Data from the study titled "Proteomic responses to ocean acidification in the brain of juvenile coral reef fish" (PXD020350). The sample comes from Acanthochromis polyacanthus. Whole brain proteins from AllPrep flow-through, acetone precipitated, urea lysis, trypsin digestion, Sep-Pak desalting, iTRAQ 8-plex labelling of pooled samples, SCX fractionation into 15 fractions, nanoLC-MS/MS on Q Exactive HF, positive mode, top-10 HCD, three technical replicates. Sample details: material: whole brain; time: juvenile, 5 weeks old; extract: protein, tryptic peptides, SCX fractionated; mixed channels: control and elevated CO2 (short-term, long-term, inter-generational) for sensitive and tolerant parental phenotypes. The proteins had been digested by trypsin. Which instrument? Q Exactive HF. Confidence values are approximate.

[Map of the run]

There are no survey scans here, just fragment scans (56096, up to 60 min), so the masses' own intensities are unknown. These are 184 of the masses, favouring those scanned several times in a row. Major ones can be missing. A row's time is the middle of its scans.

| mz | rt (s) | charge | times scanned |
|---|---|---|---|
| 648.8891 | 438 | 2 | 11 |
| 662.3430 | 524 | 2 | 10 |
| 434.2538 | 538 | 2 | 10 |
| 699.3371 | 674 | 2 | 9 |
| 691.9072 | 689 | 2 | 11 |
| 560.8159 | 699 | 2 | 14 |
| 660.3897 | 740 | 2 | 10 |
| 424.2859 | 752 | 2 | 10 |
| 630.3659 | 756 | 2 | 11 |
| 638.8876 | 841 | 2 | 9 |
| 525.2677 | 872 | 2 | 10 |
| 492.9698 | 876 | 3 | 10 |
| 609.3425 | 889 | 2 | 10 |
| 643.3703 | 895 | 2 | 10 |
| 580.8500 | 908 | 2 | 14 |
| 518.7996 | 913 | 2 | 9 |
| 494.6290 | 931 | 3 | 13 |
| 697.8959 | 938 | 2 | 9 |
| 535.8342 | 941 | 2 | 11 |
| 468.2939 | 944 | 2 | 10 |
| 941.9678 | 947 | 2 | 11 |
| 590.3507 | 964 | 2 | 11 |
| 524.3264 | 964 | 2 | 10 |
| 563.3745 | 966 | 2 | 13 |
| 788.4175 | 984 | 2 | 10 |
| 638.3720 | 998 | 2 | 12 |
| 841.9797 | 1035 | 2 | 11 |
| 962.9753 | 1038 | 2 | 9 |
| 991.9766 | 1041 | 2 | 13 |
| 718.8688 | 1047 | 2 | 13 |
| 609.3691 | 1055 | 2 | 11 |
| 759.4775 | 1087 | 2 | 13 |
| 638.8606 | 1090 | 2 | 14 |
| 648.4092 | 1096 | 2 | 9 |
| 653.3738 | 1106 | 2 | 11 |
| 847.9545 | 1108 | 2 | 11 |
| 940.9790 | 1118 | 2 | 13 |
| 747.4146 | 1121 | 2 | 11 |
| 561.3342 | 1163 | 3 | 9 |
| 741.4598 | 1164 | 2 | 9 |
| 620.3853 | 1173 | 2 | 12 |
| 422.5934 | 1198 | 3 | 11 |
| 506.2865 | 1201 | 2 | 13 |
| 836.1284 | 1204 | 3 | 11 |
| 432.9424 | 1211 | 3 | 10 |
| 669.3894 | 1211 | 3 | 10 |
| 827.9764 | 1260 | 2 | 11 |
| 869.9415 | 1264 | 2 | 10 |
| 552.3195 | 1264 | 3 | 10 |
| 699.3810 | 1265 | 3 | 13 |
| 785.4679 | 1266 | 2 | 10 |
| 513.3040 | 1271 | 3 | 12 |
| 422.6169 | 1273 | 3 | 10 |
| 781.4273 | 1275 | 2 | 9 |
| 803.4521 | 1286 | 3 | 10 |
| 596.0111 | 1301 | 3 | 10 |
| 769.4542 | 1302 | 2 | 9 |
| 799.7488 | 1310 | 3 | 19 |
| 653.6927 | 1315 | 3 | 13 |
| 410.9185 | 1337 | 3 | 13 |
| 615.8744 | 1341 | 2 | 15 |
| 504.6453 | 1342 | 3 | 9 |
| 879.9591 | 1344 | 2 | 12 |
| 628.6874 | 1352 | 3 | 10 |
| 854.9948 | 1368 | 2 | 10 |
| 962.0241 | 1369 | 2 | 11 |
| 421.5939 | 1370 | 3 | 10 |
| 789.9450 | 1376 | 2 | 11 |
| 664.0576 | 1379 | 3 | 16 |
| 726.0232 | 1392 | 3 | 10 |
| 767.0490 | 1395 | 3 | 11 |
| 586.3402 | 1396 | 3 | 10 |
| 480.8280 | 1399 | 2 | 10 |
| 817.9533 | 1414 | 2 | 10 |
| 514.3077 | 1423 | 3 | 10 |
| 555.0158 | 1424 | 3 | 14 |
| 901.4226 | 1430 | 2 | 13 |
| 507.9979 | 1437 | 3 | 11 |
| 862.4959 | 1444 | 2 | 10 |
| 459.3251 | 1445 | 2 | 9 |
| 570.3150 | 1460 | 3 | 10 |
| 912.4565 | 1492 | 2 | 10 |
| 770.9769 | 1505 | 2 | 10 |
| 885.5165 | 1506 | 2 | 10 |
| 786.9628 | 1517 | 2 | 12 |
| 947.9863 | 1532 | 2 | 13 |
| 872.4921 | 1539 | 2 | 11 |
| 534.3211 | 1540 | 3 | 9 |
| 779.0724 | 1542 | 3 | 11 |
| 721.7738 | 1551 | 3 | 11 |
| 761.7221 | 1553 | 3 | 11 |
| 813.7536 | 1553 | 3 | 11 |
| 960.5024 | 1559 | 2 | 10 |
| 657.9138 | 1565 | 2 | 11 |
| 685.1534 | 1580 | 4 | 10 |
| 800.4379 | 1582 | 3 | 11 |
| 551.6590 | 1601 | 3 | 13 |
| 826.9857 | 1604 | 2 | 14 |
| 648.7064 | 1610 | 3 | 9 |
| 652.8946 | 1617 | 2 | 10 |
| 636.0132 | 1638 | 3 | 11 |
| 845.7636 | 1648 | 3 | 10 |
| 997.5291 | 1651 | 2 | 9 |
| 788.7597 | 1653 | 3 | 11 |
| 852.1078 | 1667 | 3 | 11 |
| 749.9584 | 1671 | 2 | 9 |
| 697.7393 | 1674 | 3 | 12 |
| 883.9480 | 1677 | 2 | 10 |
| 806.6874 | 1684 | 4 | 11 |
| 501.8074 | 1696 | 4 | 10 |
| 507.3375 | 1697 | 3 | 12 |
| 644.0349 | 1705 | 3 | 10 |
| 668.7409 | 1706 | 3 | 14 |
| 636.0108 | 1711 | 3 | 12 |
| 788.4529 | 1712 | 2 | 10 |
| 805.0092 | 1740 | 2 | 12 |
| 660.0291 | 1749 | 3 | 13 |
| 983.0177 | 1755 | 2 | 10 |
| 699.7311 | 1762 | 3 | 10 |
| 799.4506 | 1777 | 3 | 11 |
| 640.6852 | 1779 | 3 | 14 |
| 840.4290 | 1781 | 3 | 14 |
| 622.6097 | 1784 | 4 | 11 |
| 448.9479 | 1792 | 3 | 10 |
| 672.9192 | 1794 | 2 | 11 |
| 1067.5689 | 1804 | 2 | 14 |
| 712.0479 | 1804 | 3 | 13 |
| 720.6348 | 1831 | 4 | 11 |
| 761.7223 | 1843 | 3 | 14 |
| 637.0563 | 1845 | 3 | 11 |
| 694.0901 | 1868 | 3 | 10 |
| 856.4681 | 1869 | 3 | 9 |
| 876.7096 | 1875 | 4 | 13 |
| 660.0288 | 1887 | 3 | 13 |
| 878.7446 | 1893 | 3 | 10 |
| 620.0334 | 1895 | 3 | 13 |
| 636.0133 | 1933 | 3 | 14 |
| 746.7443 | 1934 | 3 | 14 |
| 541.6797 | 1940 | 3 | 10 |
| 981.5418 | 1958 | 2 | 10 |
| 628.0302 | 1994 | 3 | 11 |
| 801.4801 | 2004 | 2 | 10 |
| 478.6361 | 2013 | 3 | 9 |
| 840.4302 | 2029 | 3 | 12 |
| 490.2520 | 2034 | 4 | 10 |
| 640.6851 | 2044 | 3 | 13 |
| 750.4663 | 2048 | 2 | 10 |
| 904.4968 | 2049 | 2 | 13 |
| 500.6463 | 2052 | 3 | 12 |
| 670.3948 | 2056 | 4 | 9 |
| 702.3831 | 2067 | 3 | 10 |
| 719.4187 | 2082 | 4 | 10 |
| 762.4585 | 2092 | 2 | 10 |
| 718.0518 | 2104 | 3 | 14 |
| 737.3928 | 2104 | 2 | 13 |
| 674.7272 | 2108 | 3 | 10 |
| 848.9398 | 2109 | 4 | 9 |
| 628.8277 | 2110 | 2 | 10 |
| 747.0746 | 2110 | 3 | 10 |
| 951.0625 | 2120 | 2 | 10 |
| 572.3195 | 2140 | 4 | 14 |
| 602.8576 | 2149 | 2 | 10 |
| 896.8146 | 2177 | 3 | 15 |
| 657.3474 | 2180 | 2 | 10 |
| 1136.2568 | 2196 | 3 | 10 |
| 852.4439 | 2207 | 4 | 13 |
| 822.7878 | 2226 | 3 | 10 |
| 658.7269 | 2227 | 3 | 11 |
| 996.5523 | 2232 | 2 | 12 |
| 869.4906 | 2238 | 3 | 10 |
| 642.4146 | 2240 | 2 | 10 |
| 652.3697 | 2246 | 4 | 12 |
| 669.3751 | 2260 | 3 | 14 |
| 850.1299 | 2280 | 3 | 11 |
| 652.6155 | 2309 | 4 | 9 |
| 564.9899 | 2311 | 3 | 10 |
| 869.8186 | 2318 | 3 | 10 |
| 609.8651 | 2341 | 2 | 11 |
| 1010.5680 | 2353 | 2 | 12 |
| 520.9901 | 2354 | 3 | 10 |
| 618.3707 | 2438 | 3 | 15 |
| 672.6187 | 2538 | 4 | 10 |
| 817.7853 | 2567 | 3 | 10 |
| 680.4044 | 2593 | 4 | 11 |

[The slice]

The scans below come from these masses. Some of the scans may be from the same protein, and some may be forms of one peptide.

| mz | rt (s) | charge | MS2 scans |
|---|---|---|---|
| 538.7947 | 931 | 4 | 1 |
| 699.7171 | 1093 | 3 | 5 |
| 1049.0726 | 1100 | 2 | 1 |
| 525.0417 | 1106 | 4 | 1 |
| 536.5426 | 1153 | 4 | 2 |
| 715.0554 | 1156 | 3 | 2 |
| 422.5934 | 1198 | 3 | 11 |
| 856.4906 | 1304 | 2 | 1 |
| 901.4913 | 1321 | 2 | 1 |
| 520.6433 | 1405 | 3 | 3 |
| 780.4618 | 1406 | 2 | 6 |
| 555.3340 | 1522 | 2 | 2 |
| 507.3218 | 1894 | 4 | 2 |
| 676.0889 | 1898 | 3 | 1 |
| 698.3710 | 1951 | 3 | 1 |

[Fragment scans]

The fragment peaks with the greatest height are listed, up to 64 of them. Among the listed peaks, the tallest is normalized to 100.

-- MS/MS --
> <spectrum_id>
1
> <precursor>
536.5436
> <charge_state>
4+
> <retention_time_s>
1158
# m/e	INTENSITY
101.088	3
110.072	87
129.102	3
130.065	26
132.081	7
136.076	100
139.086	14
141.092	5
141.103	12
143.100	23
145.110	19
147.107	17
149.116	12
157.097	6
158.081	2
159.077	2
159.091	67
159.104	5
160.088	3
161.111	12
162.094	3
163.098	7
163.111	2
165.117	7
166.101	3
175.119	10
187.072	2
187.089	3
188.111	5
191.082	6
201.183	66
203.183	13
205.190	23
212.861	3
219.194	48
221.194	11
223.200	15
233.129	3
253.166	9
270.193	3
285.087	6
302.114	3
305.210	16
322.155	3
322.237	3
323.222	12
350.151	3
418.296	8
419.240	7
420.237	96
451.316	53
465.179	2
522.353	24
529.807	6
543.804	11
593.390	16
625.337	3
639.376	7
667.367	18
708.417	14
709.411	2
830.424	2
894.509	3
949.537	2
Call: (+304.21)-DIRPYHYWDAAK(+304.21)
Confidence in the match: very strong
From: Aspartate aminotransferase (A0A3Q1H9V7)
Fragment ions: y1 +K(+304.21) (451.316), y2 +A (522.353), y3 +A (593.390), y4 +D (708.417), b1 +(+304.21)-D (420.237), b5 (949.537), b6²⁺ +H (543.804), b7²⁺ +Y (625.337), y2-NH3²⁺ (253.166), internal DA-CO (159.077), internal DA (187.072), internal IR (270.193), internal WD (302.114), internal YW-CO (322.155), internal YW (350.151), imm(H) (110.072), imm(Y) (136.076), imm(W) (159.091), whole tag (305.210)

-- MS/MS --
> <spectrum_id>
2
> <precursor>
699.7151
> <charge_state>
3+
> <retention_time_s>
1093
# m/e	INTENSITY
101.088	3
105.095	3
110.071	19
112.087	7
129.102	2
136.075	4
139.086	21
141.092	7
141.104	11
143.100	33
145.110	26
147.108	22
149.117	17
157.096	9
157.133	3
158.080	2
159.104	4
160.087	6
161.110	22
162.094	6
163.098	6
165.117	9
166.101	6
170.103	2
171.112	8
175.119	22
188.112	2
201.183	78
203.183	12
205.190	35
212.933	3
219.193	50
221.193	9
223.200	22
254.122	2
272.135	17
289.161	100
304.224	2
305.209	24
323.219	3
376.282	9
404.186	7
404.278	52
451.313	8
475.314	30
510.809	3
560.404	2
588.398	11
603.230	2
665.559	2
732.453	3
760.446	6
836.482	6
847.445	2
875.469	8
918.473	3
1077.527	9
Call: (+304.21)-VALGDDSDAIK(+304.21)DNR
Confidence in the match: very strong
From: Aspartate aminotransferase (A0A3Q1H9V7)
Fragment ions: y1 +R (175.119), y2 +N (289.161), y3 +D (404.186), y4 +K(+304.21) (836.482), y6²⁺ +AI (510.809), b1 +(+304.21)-V (404.278), b2 +A (475.314), b3 +L (588.398), b5 +GD (760.446), b6 +D (875.469), b8 +SD (1077.527), y2-NH3 (272.135), a1 (376.282), a3 (560.404), a5 (732.453), imm(R-NH3) (112.087), whole tag (305.209)

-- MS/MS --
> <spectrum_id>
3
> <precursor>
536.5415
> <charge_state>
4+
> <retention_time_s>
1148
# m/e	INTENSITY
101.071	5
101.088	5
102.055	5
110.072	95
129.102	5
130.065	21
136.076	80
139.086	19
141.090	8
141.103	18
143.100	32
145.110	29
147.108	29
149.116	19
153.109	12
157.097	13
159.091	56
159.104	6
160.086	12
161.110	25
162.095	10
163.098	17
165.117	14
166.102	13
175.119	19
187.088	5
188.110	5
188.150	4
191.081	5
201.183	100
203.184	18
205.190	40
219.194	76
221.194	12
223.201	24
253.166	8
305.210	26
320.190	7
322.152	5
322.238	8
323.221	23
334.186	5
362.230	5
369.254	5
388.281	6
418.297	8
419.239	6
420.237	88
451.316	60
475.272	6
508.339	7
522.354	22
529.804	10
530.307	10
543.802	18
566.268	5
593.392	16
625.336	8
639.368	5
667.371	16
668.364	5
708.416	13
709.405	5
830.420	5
The same precursor as scan 1 and at about the same time. The peaks in common include scan 1's b1, b6²⁺, b7²⁺, y1, y2, y3 and y4.
Call: (+304.21)-DIRPYHYWDAAK(+304.21)
Confidence in the match: very strong
From: Aspartate aminotransferase (A0A3Q1H9V7)
Fragment ions: y1 +K(+304.21) (451.316), y2 +A (522.354), y3 +A (593.392), y4 +D (708.416), b1 +(+304.21)-D (420.237), b5²⁺ (475.272), b6²⁺ +H (543.802), b7²⁺ +Y (625.336), y2-NH3²⁺ (253.166), internal IRPY (530.307), imm(H) (110.072), imm(Y) (136.076), imm(W) (159.091), whole tag (305.210)

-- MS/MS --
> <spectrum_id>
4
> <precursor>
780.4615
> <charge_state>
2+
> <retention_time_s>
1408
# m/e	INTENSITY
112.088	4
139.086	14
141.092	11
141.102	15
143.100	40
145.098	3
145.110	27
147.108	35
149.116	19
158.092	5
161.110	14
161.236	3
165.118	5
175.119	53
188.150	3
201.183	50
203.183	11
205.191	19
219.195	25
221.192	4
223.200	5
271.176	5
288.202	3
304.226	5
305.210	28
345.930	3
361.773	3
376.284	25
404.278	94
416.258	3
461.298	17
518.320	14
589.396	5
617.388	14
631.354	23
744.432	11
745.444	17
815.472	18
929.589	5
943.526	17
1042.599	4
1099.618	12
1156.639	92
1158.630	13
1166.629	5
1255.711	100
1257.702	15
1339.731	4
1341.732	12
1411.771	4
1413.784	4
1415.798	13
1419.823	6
Call: (+304.21)-VGGVQALGGTGALR
Confidence in the match: very strong
From: Aspartate aminotransferase (A0A3Q1H9V7)
Fragment ions: y1 +R (175.119), y2 +L (288.202), y4 +GA (416.258), y7 +GGT (631.354), y8 +L (744.432), y9 +A (815.472), y10 +Q (943.526), y11 +V (1042.599), y12 +G (1099.618), y13 +G (1156.639), b1 +(+304.21)-V (404.278), b2 +G (461.298), b3 +G (518.320), b4 +V (617.388), b5 +Q (745.444), y1-NH3 (158.092), y2-NH3 (271.176), b12-NH3 (1255.711), a1 (376.284), a4 (589.396), imm(R-NH3) (112.088), whole tag (305.210)

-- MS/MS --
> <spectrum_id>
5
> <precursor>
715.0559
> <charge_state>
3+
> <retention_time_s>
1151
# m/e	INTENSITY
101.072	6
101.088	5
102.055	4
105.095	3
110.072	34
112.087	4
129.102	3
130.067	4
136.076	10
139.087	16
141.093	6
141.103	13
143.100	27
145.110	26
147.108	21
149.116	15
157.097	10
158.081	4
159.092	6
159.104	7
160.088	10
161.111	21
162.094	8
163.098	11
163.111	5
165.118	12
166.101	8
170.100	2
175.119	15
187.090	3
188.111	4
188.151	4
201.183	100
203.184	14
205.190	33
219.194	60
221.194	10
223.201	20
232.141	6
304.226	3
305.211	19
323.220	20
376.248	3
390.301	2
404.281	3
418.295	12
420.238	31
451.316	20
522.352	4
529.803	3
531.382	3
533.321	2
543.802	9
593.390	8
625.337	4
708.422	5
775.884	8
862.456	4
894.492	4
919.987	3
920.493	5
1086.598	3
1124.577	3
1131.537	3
Same neutral mass as scan 1, at another charge and at about the same time. The peaks in common include that scan's b1, b6²⁺, b7²⁺, y1, y2, y3 and y4.
Call: (+304.21)-DIRPYHYWDAAK(+304.21)
Confidence in the match: very strong
From: Aspartate aminotransferase (A0A3Q1H9V7)
Fragment ions: y1 +K(+304.21) (451.316), y2 +A (522.352), y3 +A (593.390), y4 +D (708.422), y5 +W (894.492), y11²⁺ (862.456), b1 +(+304.21)-D (420.238), b2 +I (533.321), b6 (1086.598), b6²⁺ (543.802), b7²⁺ +Y (625.337), b9²⁺ +WD (775.884), imm(H) (110.072), imm(R-NH3) (112.087), imm(Y) (136.076), imm(W) (159.092), whole tag (305.211)

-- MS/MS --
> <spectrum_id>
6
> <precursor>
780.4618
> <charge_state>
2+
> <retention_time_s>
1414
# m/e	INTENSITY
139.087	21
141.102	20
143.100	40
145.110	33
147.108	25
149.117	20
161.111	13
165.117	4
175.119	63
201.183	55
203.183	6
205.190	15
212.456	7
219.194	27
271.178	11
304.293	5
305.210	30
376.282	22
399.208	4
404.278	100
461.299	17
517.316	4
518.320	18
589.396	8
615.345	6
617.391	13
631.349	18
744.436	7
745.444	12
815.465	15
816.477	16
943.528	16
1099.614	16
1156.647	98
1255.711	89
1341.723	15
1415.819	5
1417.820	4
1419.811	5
The same precursor as scan 4 and at about the same time. Recurring here: that scan's b5, y1, y7, y8, y9, y10, y12 and y13.
Call: (+304.21)-VGGVQALGGTGALR
Confidence in the match: very strong
From: Aspartate aminotransferase (A0A3Q1H9V7)
Fragment ions: y1 +R (175.119), y5 (517.316), y7 +GG (631.349), y8 +L (744.436), y9 +A (815.465), y10 +Q (943.528), y12 +GV (1099.614), y13 +G (1156.647), b1 +(+304.21)-V (404.278), b2 +G (461.299), b3 +G (518.320), b4 +V (617.391), b5 +Q (745.444), b6 +A (816.477), y2-NH3 (271.178), b12-NH3 (1255.711), a1 (376.282), a4 (589.396), whole tag (305.210)

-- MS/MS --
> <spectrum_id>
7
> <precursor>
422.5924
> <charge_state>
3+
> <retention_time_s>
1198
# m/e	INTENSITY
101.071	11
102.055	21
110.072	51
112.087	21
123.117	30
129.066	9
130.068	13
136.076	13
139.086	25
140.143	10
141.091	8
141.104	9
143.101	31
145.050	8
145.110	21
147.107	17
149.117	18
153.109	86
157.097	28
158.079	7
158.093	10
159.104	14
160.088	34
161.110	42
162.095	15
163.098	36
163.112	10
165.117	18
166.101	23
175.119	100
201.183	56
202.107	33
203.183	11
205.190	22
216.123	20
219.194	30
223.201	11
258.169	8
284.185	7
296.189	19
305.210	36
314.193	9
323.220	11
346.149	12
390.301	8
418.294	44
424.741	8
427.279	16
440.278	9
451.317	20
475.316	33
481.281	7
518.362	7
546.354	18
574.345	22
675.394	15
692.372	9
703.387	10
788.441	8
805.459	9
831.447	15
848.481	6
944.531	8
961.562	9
Call: (+304.21)-IGAEFLRR
Confidence in the match: very strong
From: Aspartate aminotransferase (A0A3Q1H9V7)
Fragment ions: y1 +R (175.119), y4²⁺ +FLR (296.189), y7 +GAE (848.481), y7²⁺ (424.741), b1 +(+304.21)-I (418.294), b2 +G (475.316), b3 +A (546.354), b4 +E (675.394), y1-NH3 (158.093), y2-NH3 (314.193), y3-NH3 (427.279), y4-NH3 (574.345), y5-NH3 (703.387), y7-NH3 (831.447), a1 (390.301), a3 (518.362), imm(E) (102.055), imm(R-NH3) (112.087), whole tag (305.210)

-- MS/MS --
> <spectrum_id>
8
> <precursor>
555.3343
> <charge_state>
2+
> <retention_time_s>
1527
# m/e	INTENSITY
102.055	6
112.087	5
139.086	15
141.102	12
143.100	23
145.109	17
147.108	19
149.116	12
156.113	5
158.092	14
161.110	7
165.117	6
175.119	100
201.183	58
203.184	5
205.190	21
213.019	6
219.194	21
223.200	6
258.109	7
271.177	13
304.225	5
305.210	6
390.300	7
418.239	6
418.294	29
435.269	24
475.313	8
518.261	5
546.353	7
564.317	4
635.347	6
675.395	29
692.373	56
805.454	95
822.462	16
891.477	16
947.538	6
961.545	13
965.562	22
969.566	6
Against scan 7, the neutral mass is about 156.10 Da lighter. Shared peaks include that scan's b1, b2, b3, b4 and y1. Moved by the same mass: scan 7's y7 to 692.373 (y6 here).
Call: (+304.21)-IGAEFLR
Confidence in the match: very strong
From: Aspartate aminotransferase (A0A3Q1H9V7)
Fragment ions: y1 +R (175.119), y3 +FL (435.269), y4 +E (564.317), y5 +A (635.347), y6 +G (692.373), b1 +(+304.21)-I (418.294), b2 +G (475.313), b3 +A (546.353), b4 +E (675.395), b5 +F (822.462), y1-NH3 (158.092), y2-NH3 (271.177), y3-NH3 (418.239), a1 (390.300), internal GAE (258.109), imm(E) (102.055), imm(R-NH3) (112.087), whole tag (305.210)

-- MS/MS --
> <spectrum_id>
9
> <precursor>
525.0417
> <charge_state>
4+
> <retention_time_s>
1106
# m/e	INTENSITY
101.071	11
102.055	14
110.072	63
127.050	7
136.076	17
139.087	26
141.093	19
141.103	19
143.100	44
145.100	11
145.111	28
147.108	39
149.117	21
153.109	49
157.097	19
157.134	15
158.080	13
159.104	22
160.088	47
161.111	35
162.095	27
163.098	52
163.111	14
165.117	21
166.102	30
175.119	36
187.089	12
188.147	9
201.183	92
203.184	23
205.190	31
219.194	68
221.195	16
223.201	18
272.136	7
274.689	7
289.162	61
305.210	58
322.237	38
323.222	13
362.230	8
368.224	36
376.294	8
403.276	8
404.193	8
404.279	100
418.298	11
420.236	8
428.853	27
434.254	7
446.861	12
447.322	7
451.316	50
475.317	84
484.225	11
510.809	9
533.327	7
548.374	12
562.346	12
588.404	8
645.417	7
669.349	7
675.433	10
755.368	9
Same neutral mass as scan 2, at another charge and at about the same time. The peaks in common include that scan's b1, b2, b3, y1, y2, y3 and y6²⁺.
Call: (+304.21)-VALGDDSDAIK(+304.21)DNR
Confidence in the match: very strong
From: Aspartate aminotransferase (A0A3Q1H9V7)
Fragment ions: y1 +R (175.119), y2 +N (289.162), y3 +D (404.193), y6²⁺ +AIK(+304.21) (510.809), y9²⁺ +DSD (669.349), y11²⁺ +GD (755.368), b1 +(+304.21)-V (404.279), b2 +A (475.317), b3 +L (588.404), b4 +G (645.417), y2-NH3 (272.136), a1 (376.294), a2 (447.322), whole tag (305.210)

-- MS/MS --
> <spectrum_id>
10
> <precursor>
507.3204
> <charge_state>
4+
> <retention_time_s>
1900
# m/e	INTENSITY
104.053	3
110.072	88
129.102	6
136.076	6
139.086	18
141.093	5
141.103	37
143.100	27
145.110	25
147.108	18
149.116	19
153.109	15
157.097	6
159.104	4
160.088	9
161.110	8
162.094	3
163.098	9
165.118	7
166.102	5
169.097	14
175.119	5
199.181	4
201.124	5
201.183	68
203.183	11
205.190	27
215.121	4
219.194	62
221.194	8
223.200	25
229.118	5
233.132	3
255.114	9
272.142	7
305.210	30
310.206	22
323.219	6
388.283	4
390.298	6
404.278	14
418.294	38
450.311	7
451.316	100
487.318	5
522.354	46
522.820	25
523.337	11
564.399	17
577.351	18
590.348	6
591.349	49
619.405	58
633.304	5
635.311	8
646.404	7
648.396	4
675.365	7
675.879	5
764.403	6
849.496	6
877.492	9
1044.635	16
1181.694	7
Call: (+304.21)-ILDRIEHILPAK(+304.21)
Confidence in the match: very strong
From: Mitochondrial pyruvate carrier (A0A3Q1ERU2)
Fragment ions: y1 +K(+304.21) (451.316), y2 +A (522.354), y3 +P (619.405), y3²⁺ (310.206), b1 +(+304.21)-I (418.294), b3 +LD (646.404), b6 +RIE (1044.635), b6²⁺ (522.820), b7 +H (1181.694), b7²⁺ (591.349), a1 (390.298), internal PA-CO (141.103), internal PA (169.097), internal LD-CO (201.124), internal LD (229.118), imm(H) (110.072), whole tag (305.210)

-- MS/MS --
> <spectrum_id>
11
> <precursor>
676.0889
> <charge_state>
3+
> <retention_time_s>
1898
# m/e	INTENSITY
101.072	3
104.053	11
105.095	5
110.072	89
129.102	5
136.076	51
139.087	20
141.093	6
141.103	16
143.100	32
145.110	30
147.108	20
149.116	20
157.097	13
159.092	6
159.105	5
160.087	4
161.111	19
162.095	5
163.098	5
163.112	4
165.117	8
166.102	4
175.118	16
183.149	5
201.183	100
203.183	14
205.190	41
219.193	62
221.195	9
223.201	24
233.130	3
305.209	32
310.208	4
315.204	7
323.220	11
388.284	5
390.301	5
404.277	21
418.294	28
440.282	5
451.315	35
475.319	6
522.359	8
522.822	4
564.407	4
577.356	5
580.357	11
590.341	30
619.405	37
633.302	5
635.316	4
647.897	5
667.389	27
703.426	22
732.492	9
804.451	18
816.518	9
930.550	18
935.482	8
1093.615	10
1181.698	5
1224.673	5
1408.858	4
Same neutral mass as scan 10, in a different charge state and at about the same time. Recurring here: that scan's b1, b6²⁺, b7, y1, y2, y3 and y3²⁺.
Call: (+304.21)-ILDRIEHILPAK(+304.21)
Confidence in the match: strong
Next best: (+304.21)-LQEEGK(+304.21)IPAK(+304.21) as its M+1 isotope - very weak
Different peptides fit this precursor.
From: Mitochondrial pyruvate carrier (A0A3Q1ERU2)
Fragment ions (best match): y1 +K(+304.21) (451.315), y2 +A (522.359), y3 +P (619.405), y3²⁺ (310.208), y4 +L (732.492), b1 +(+304.21)-I (418.294), b6²⁺ (522.822), b7 +H (1181.698), b8²⁺ +I (647.897), a1 (390.301), imm(H) (110.072)
Another precursor seems to contribute: (+304.21)-VADLLNYMHSK(+304.21)E [z=3] - b2 (475.319), y2 (580.357), y3 (667.389), b4 (703.426), y4 (804.451), b5 (816.518), b7 (1093.615)

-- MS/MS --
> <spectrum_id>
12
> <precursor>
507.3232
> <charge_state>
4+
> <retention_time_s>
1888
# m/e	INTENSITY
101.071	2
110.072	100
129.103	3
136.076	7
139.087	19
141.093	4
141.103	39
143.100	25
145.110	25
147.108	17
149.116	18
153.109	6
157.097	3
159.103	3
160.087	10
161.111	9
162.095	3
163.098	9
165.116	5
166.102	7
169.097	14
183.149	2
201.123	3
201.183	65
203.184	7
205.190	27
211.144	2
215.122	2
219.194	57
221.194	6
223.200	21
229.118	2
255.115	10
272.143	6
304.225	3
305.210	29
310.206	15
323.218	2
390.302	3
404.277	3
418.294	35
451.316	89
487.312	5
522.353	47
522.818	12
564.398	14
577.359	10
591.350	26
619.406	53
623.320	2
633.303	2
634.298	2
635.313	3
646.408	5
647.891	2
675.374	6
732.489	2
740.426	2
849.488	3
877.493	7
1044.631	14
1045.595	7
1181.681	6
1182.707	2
The same precursor as scan 10 and at about the same time. The peaks in common include scan 10's b6, b6²⁺, b7, b7²⁺, y1, y2, y3 and y3²⁺.
Call: (+304.21)-ILDRIEHILPAK(+304.21)
Confidence in the match: very strong
From: Mitochondrial pyruvate carrier (A0A3Q1ERU2)
Fragment ions: y1 +K(+304.21) (451.316), y2 +A (522.353), y3 +P (619.406), y3²⁺ (310.206), y4 +L (732.489), b1 +(+304.21)-I (418.294), b3 +LD (646.408), b6 +RIE (1044.631), b6²⁺ (522.818), b7 +H (1181.681), b7²⁺ (591.350), b8²⁺ +I (647.891), a1 (390.302), internal PA-CO (141.103), internal PA (169.097), internal LP-CO (183.149), internal LD-CO (201.123), internal LP (211.144), internal LD (229.118), imm(H) (110.072), whole tag (305.210)

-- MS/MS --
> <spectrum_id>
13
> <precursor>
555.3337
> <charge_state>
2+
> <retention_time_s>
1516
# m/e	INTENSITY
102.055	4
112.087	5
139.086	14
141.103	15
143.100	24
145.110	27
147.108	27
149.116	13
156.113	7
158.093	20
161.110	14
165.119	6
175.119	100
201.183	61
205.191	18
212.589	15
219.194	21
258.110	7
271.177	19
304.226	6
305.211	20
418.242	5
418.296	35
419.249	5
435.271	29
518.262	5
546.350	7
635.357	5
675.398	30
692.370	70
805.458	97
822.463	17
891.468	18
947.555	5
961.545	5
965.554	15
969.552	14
Same precursor as scan 8 and at about the same time. Shared peaks include that scan's b1, b3, b4, b5, y1, y3, y5 and y6.
Call: (+304.21)-IGAEFLR
Confidence in the match: very strong
From: Aspartate aminotransferase (A0A3Q1H9V7)
Fragment ions: y1 +R (175.119), y3 +FL (435.271), y5 +AE (635.357), y6 +G (692.370), b1 +(+304.21)-I (418.296), b3 +GA (546.350), b4 +E (675.398), b5 +F (822.463), y1-NH3 (158.093), y2-NH3 (271.177), y3-NH3 (418.242), internal GAE (258.110), imm(E) (102.055), imm(R-NH3) (112.087), whole tag (305.211)

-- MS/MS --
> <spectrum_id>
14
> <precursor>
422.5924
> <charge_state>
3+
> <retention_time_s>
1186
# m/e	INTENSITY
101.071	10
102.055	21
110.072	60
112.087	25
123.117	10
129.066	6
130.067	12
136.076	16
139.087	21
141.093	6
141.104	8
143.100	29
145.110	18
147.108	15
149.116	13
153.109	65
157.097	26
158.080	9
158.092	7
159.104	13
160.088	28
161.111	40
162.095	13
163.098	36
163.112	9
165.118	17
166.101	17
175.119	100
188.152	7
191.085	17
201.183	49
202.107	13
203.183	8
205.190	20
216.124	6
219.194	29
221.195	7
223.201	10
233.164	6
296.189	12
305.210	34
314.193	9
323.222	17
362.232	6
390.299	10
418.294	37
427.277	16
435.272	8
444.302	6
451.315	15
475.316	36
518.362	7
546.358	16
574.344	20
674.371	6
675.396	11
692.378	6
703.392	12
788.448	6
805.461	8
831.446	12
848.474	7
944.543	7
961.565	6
The same precursor as scan 7 and at about the same time. Recurring here: scan 7's b1, b2, b3, b4, y1, y4²⁺ and y7.
Call: (+304.21)-IGAEFLRR
Confidence in the match: very strong
From: Aspartate aminotransferase (A0A3Q1H9V7)
Fragment ions: y1 +R (175.119), y3 +LR (444.302), y4²⁺ +F (296.189), y7 +GAE (848.474), b1 +(+304.21)-I (418.294), b2 +G (475.316), b3 +A (546.358), b4 +E (675.396), y1-NH3 (158.092), y2-NH3 (314.193), y3-NH3 (427.277), y4-NH3 (574.344), y5-NH3 (703.392), y7-NH3 (831.446), a1 (390.299), a3 (518.362), imm(E) (102.055), imm(R-NH3) (112.087), whole tag (305.210)

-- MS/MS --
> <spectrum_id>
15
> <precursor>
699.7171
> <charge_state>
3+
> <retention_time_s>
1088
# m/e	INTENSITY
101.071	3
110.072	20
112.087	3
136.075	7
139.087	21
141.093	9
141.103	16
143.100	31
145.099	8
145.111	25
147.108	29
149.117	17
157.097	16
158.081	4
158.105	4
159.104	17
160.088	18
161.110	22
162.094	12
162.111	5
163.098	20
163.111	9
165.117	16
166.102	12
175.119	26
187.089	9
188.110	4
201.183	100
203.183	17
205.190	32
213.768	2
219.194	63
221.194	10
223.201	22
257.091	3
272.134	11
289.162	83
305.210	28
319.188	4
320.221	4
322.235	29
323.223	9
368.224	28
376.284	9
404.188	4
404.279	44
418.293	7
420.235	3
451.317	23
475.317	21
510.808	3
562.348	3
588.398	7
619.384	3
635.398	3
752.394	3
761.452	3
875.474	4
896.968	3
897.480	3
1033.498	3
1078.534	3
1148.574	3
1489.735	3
The same precursor as scan 2 and at about the same time. Shared peaks include scan 2's b1, b2, b3, b6, y1, y2, y3 and y6²⁺.
Call: (+304.21)-VALGDDSDAIK(+304.21)DNR
Confidence in the match: very strong
From: Aspartate aminotransferase (A0A3Q1H9V7)
Fragment ions: y1 +R (175.119), y2 +N (289.162), y3 +D (404.188), y6²⁺ +AIK(+304.21) (510.808), b1 +(+304.21)-V (404.279), b2 +A (475.317), b3 +L (588.398), b6 +GDD (875.474), b9 +SDA (1148.574), y2-NH3 (272.134), a1 (376.284), imm(R-NH3) (112.087), whole tag (305.210)

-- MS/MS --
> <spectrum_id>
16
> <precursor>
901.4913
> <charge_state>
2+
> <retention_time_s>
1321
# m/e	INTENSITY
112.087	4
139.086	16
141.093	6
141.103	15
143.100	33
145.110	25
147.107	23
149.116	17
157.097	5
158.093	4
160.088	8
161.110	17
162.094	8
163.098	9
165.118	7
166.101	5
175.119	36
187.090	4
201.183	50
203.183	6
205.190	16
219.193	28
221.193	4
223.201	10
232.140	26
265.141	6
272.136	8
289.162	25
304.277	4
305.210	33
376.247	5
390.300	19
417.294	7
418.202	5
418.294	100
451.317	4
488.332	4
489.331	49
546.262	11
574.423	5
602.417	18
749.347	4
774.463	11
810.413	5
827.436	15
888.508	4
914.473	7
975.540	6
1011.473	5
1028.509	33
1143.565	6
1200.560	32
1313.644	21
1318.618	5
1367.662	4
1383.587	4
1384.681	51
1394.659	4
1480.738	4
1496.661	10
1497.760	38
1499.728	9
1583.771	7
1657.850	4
Call: (+304.21)-IALGDNSPAIQENR
Confidence in the match: very strong
From: a variant or close relative of Aspartate aminotransferase (A0A3Q1H9V7)
Fragment ions: y1 +R (175.119), y2 +N (289.162), y3 +E (418.202), y4 +Q (546.262), y7 +PAI (827.436), y8 +S (914.473), y9 +N (1028.509), y11 +GD (1200.560), y12 +L (1313.644), y13 +A (1384.681), b1 +(+304.21)-I (418.294), b2 +A (489.331), b3 +L (602.417), b5 +GD (774.463), b6 +N (888.508), b7 +S (975.540), y1-NH3 (158.093), y2-NH3 (272.136), y7-NH3 (810.413), y13-NH3 (1367.662), a1 (390.300), a3 (574.423), imm(R-NH3) (112.087), whole tag (305.210)

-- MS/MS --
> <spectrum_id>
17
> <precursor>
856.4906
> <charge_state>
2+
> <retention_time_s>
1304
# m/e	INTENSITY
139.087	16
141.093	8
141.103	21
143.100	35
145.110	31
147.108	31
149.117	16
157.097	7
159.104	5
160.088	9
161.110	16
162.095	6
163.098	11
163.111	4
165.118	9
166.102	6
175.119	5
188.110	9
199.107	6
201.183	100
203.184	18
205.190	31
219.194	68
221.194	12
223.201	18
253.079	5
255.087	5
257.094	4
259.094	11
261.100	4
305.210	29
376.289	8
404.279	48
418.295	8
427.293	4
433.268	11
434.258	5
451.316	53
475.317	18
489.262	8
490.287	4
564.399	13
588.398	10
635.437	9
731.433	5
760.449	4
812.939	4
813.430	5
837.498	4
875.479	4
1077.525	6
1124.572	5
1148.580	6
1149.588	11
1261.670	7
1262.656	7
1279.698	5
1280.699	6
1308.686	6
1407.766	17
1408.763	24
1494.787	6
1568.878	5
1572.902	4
Relative to scan 2, the neutral mass is about 385.16 Da lighter. Recurring here: scan 2's b1, b2, b3, b5, b6 and b8. Shifted by that mass: that scan's y4 to 451.316 (y1 here).
Call: (+304.21)-VALGDDSDAIK(+304.21)
Confidence in the match: very strong
From: Aspartate aminotransferase (A0A3Q1H9V7)
Fragment ions: y1 +K(+304.21) (451.316), y2 +I (564.399), y3 +A (635.437), y5 +SD (837.498), y8 +GDD (1124.572), y10 +AL (1308.686), b1 +(+304.21)-V (404.279), b2 +A (475.317), b3 +L (588.398), b5 +GD (760.449), b6 +D (875.479), b8 +SD (1077.525), b9 +A (1148.580), b10 +I (1261.670), a1 (376.289), whole tag (305.210)

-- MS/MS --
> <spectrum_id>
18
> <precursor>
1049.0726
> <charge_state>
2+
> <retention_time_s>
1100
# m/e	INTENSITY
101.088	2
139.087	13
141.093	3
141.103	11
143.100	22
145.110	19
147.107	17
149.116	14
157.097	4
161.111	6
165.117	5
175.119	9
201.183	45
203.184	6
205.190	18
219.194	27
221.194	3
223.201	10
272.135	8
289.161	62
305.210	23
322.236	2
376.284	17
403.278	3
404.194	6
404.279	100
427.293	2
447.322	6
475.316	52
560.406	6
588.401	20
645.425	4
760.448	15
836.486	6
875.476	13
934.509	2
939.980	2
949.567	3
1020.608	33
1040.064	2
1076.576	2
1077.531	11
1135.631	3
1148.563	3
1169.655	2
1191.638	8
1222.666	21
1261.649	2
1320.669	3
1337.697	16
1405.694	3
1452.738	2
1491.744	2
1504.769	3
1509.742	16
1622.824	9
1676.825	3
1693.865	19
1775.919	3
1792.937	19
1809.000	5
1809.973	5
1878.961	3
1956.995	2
Same neutral mass as scan 15, at another charge and at about the same time. Shared peaks include that scan's b1, b2, b3, b6, b9, y1, y2 and y3.
Call: (+304.21)-VALGDDSDAIK(+304.21)DNR
Confidence in the match: very strong
From: Aspartate aminotransferase (A0A3Q1H9V7)
Fragment ions: y1 +R (175.119), y2 +N (289.161), y3 +D (404.194), y4 +K(+304.21) (836.486), y5 +I (949.567), y6 +A (1020.608), y7 +D (1135.631), y8 +S (1222.666), y9 +D (1337.697), y10 +D (1452.738), y11 +G (1509.742), y12 +L (1622.824), y13 +A (1693.865), b1 +(+304.21)-V (404.279), b2 +A (475.316), b3 +L (588.401), b4 +G (645.425), b5 +D (760.448), b6 +D (875.476), b8 +SD (1077.531), b9 +A (1148.563), b10 +I (1261.649), b12 +K(+304.21)D (1809.000), y2-NH3 (272.135), y9-NH3 (1320.669), y11-H2O (1491.744), y13-NH3 (1676.825), a1 (376.284), a2 (447.322), a3 (560.406), prec-H2O²⁺ (1040.064), whole tag (305.210)

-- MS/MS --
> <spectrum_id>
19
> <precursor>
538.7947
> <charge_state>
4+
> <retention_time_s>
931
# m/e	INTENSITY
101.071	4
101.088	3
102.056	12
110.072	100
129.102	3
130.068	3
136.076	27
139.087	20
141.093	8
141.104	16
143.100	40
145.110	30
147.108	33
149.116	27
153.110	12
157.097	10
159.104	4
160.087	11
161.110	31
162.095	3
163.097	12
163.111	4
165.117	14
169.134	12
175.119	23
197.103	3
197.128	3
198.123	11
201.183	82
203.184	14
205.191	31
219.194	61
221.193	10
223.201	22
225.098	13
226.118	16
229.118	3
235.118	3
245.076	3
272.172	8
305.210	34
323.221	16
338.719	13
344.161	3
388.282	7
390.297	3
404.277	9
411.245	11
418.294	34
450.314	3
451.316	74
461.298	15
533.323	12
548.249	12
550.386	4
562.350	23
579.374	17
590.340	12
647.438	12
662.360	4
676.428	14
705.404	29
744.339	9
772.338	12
Call: (+304.21)-LTADFREDSHPQK(+304.21)
Confidence in the match: strong
From: Aspartate aminotransferase (A0A3Q1H9V7)
Fragment ions: y1 +K(+304.21) (451.316), y2 +Q (579.374), y3 +P (676.428), y3²⁺ (338.719), b1 +(+304.21)-L (418.294), b4 +TAD (705.404), y2-NH3 (562.350), a1 (390.297), imm(Q) (101.071), imm(E) (102.056), imm(H) (110.072), whole tag (305.210)

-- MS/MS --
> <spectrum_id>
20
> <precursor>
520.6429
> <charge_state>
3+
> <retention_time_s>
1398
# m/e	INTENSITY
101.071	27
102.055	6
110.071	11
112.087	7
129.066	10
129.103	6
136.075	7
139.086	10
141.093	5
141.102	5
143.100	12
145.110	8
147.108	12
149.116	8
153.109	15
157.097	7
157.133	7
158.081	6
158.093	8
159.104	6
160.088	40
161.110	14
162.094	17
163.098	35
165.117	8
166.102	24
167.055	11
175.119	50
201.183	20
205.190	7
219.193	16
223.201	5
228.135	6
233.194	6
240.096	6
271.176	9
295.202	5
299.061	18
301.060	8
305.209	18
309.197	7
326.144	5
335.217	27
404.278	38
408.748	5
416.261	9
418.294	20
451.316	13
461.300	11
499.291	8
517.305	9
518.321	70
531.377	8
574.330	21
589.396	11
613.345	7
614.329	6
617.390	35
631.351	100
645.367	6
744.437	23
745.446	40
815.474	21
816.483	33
Same neutral mass as scan 4, in a different charge state and at about the same time. Shared peaks include scan 4's b3, b4, b5, y1, y4, y7, y8 and y9.
Call: (+304.21)-VGGVQALGGTGALR
Confidence in the match: very strong
From: Aspartate aminotransferase (A0A3Q1H9V7)
Fragment ions: y1 +R (175.119), y4 +GAL (416.261), y5 +T (517.305), y6 +G (574.330), y7 +G (631.351), y8 +L (744.437), y9 +A (815.474), b1 +(+304.21)-V (404.278), b2 +G (461.300), b3 +G (518.321), b4 +V (617.390), b5 +Q (745.446), b6 +A (816.483), y1-NH3 (158.093), y2-NH3 (271.176), y5-H2O (499.291), y7-H2O (613.345), y7-NH3 (614.329), a4 (589.396), internal GA (129.066), internal GV-CO (129.103), internal GV (157.097), internal VQ (228.135), imm(Q) (101.071), imm(R-NH3) (112.087), whole tag (305.209)

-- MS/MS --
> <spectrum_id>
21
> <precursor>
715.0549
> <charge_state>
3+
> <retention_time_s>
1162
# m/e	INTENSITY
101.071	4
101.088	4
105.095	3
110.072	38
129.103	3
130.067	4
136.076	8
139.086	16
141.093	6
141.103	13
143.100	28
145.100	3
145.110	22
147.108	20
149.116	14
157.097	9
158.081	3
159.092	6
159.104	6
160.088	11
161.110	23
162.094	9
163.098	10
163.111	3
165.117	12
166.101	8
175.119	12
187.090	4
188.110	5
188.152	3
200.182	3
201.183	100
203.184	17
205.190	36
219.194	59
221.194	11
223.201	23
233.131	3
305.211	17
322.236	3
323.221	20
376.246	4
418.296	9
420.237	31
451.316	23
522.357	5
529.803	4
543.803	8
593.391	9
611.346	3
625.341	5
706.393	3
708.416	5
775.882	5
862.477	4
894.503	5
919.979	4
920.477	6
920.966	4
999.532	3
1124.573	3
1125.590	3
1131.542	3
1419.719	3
Same neutral mass as scan 1, in a different charge state and at about the same time. Shared peaks include that scan's b1, b6²⁺, b7²⁺, y1, y2, y3 and y4.
Call: (+304.21)-DIRPYHYWDAAK(+304.21)
Confidence in the match: very strong
From: Aspartate aminotransferase (A0A3Q1H9V7)
Fragment ions: y1 +K(+304.21) (451.316), y2 +A (522.357), y3 +A (593.391), y4 +D (708.416), y5 +W (894.503), y11²⁺ (862.477), b1 +(+304.21)-D (420.237), b6²⁺ (543.803), b7²⁺ +Y (625.341), b9²⁺ +WD (775.882), imm(H) (110.072), imm(Y) (136.076), imm(W) (159.092), whole tag (305.211)

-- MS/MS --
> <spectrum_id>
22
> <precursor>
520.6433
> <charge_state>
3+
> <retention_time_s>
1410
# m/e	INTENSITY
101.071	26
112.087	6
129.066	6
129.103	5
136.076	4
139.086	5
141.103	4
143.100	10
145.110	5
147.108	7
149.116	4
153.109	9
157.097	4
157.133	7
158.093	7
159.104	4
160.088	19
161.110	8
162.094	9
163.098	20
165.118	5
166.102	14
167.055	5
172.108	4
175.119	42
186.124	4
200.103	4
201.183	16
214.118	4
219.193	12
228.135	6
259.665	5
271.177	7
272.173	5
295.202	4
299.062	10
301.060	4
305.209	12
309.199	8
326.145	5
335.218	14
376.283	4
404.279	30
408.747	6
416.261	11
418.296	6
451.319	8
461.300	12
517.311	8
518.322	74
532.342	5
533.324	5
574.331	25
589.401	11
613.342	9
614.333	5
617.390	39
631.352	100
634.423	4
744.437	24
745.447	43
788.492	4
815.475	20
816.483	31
Same neutral mass as scan 4, in a different charge state and at about the same time. Recurring here: scan 4's b3, b4, b5, y1, y4, y7, y8 and y9.
Call: (+304.21)-VGGVQALGGTGALR
Confidence in the match: very strong
From: Aspartate aminotransferase (A0A3Q1H9V7)
Fragment ions: y1 +R (175.119), y4 +GAL (416.261), y5 +T (517.311), y6 +G (574.331), y7 +G (631.352), y8 +L (744.437), y9 +A (815.475), b1 +(+304.21)-V (404.279), b2 +G (461.300), b3 +G (518.322), b4 +V (617.390), b5 +Q (745.447), b6 +A (816.483), y1-NH3 (158.093), y2-NH3 (271.177), y7-H2O (613.342), y7-NH3 (614.333), a1 (376.283), a4 (589.401), a6 (788.492), internal GA (129.066), internal GV-CO (129.103), internal GV (157.097), internal QA-CO (172.108), internal QA (200.103), internal GGV (214.118), internal VQ (228.135), imm(Q) (101.071), imm(R-NH3) (112.087)

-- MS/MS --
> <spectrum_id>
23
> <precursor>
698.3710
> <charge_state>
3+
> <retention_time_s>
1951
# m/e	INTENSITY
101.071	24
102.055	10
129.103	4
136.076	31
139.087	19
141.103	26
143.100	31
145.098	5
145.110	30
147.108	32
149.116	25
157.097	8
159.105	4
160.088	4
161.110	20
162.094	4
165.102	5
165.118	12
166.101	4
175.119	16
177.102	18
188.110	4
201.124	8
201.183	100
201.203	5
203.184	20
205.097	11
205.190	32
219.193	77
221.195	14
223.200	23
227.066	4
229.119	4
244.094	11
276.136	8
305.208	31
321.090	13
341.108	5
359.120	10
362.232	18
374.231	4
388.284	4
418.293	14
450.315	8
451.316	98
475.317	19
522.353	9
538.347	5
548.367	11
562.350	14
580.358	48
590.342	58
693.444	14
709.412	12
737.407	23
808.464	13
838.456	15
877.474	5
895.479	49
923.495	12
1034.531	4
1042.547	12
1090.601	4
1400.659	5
Call: (+304.21)-GLDFTGFQDDLEK(+304.21)
Confidence in the match: very strong
From: Aspartate aminotransferase (A0A3Q1H9V7)
Fragment ions: y1 +K(+304.21) (451.316), y2 +E (580.358), y3 +L (693.444), y4 +D (808.464), y5 +D (923.495), b1 +(+304.21)-G (362.232), b2 +L (475.317), b3 +D (590.342), b4 +F (737.407), b5 +T (838.456), b6 +G (895.479), b7 +F (1042.547), b10 +QDD (1400.659), y6-NH3 (1034.531), b6-H2O (877.474), a3 (562.350), a4 (709.412), internal QDD (359.120), imm(Q) (101.071), imm(E) (102.055)

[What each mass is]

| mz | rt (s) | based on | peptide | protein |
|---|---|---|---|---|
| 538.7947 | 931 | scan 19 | (+304.21)-LTADFREDSHPQK(+304.21) | Aspartate aminotransferase (A0A3Q1H9V7) |
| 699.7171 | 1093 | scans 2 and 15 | (+304.21)-VALGDDSDAIK(+304.21)DNR | Aspartate aminotransferase (A0A3Q1H9V7) |
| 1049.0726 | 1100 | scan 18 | (+304.21)-VALGDDSDAIK(+304.21)DNR | Aspartate aminotransferase (A0A3Q1H9V7) |
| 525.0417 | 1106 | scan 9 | (+304.21)-VALGDDSDAIK(+304.21)DNR | Aspartate aminotransferase (A0A3Q1H9V7) |
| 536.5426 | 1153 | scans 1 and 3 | (+304.21)-DIRPYHYWDAAK(+304.21) | Aspartate aminotransferase (A0A3Q1H9V7) |
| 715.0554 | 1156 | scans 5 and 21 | (+304.21)-DIRPYHYWDAAK(+304.21) | Aspartate aminotransferase (A0A3Q1H9V7) |
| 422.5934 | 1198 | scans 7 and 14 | (+304.21)-IGAEFLRR | Aspartate aminotransferase (A0A3Q1H9V7) |
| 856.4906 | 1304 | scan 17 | (+304.21)-VALGDDSDAIK(+304.21) | Aspartate aminotransferase (A0A3Q1H9V7) |
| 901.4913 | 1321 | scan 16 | (+304.21)-IALGDNSPAIQENR | a variant or close relative of Aspartate aminotransferase (A0A3Q1H9V7) |
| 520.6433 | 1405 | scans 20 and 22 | (+304.21)-VGGVQALGGTGALR | Aspartate aminotransferase (A0A3Q1H9V7) |
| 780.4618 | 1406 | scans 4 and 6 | (+304.21)-VGGVQALGGTGALR | Aspartate aminotransferase (A0A3Q1H9V7) |
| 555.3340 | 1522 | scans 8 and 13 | (+304.21)-IGAEFLR | Aspartate aminotransferase (A0A3Q1H9V7) |
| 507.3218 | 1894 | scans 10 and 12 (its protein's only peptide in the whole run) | (+304.21)-ILDRIEHILPAK(+304.21) | Mitochondrial pyruvate carrier (A0A3Q1ERU2) (rests on one peptide) |
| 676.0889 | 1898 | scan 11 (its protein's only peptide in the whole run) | (+304.21)-ILDRIEHILPAK(+304.21) | Mitochondrial pyruvate carrier (A0A3Q1ERU2) (rests on one peptide) |
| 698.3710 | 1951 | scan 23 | (+304.21)-GLDFTGFQDDLEK(+304.21) | Aspartate aminotransferase (A0A3Q1H9V7) |

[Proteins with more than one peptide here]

- Scans 1, 2, 3, 4, 5, 6, 7, 8, 9, 13, 14, 15, 16, 17, 18, 19, 20, 21, 22 and 23: 9 peptides of Aspartate aminotransferase (A0A3Q1H9V7) or of its close relatives.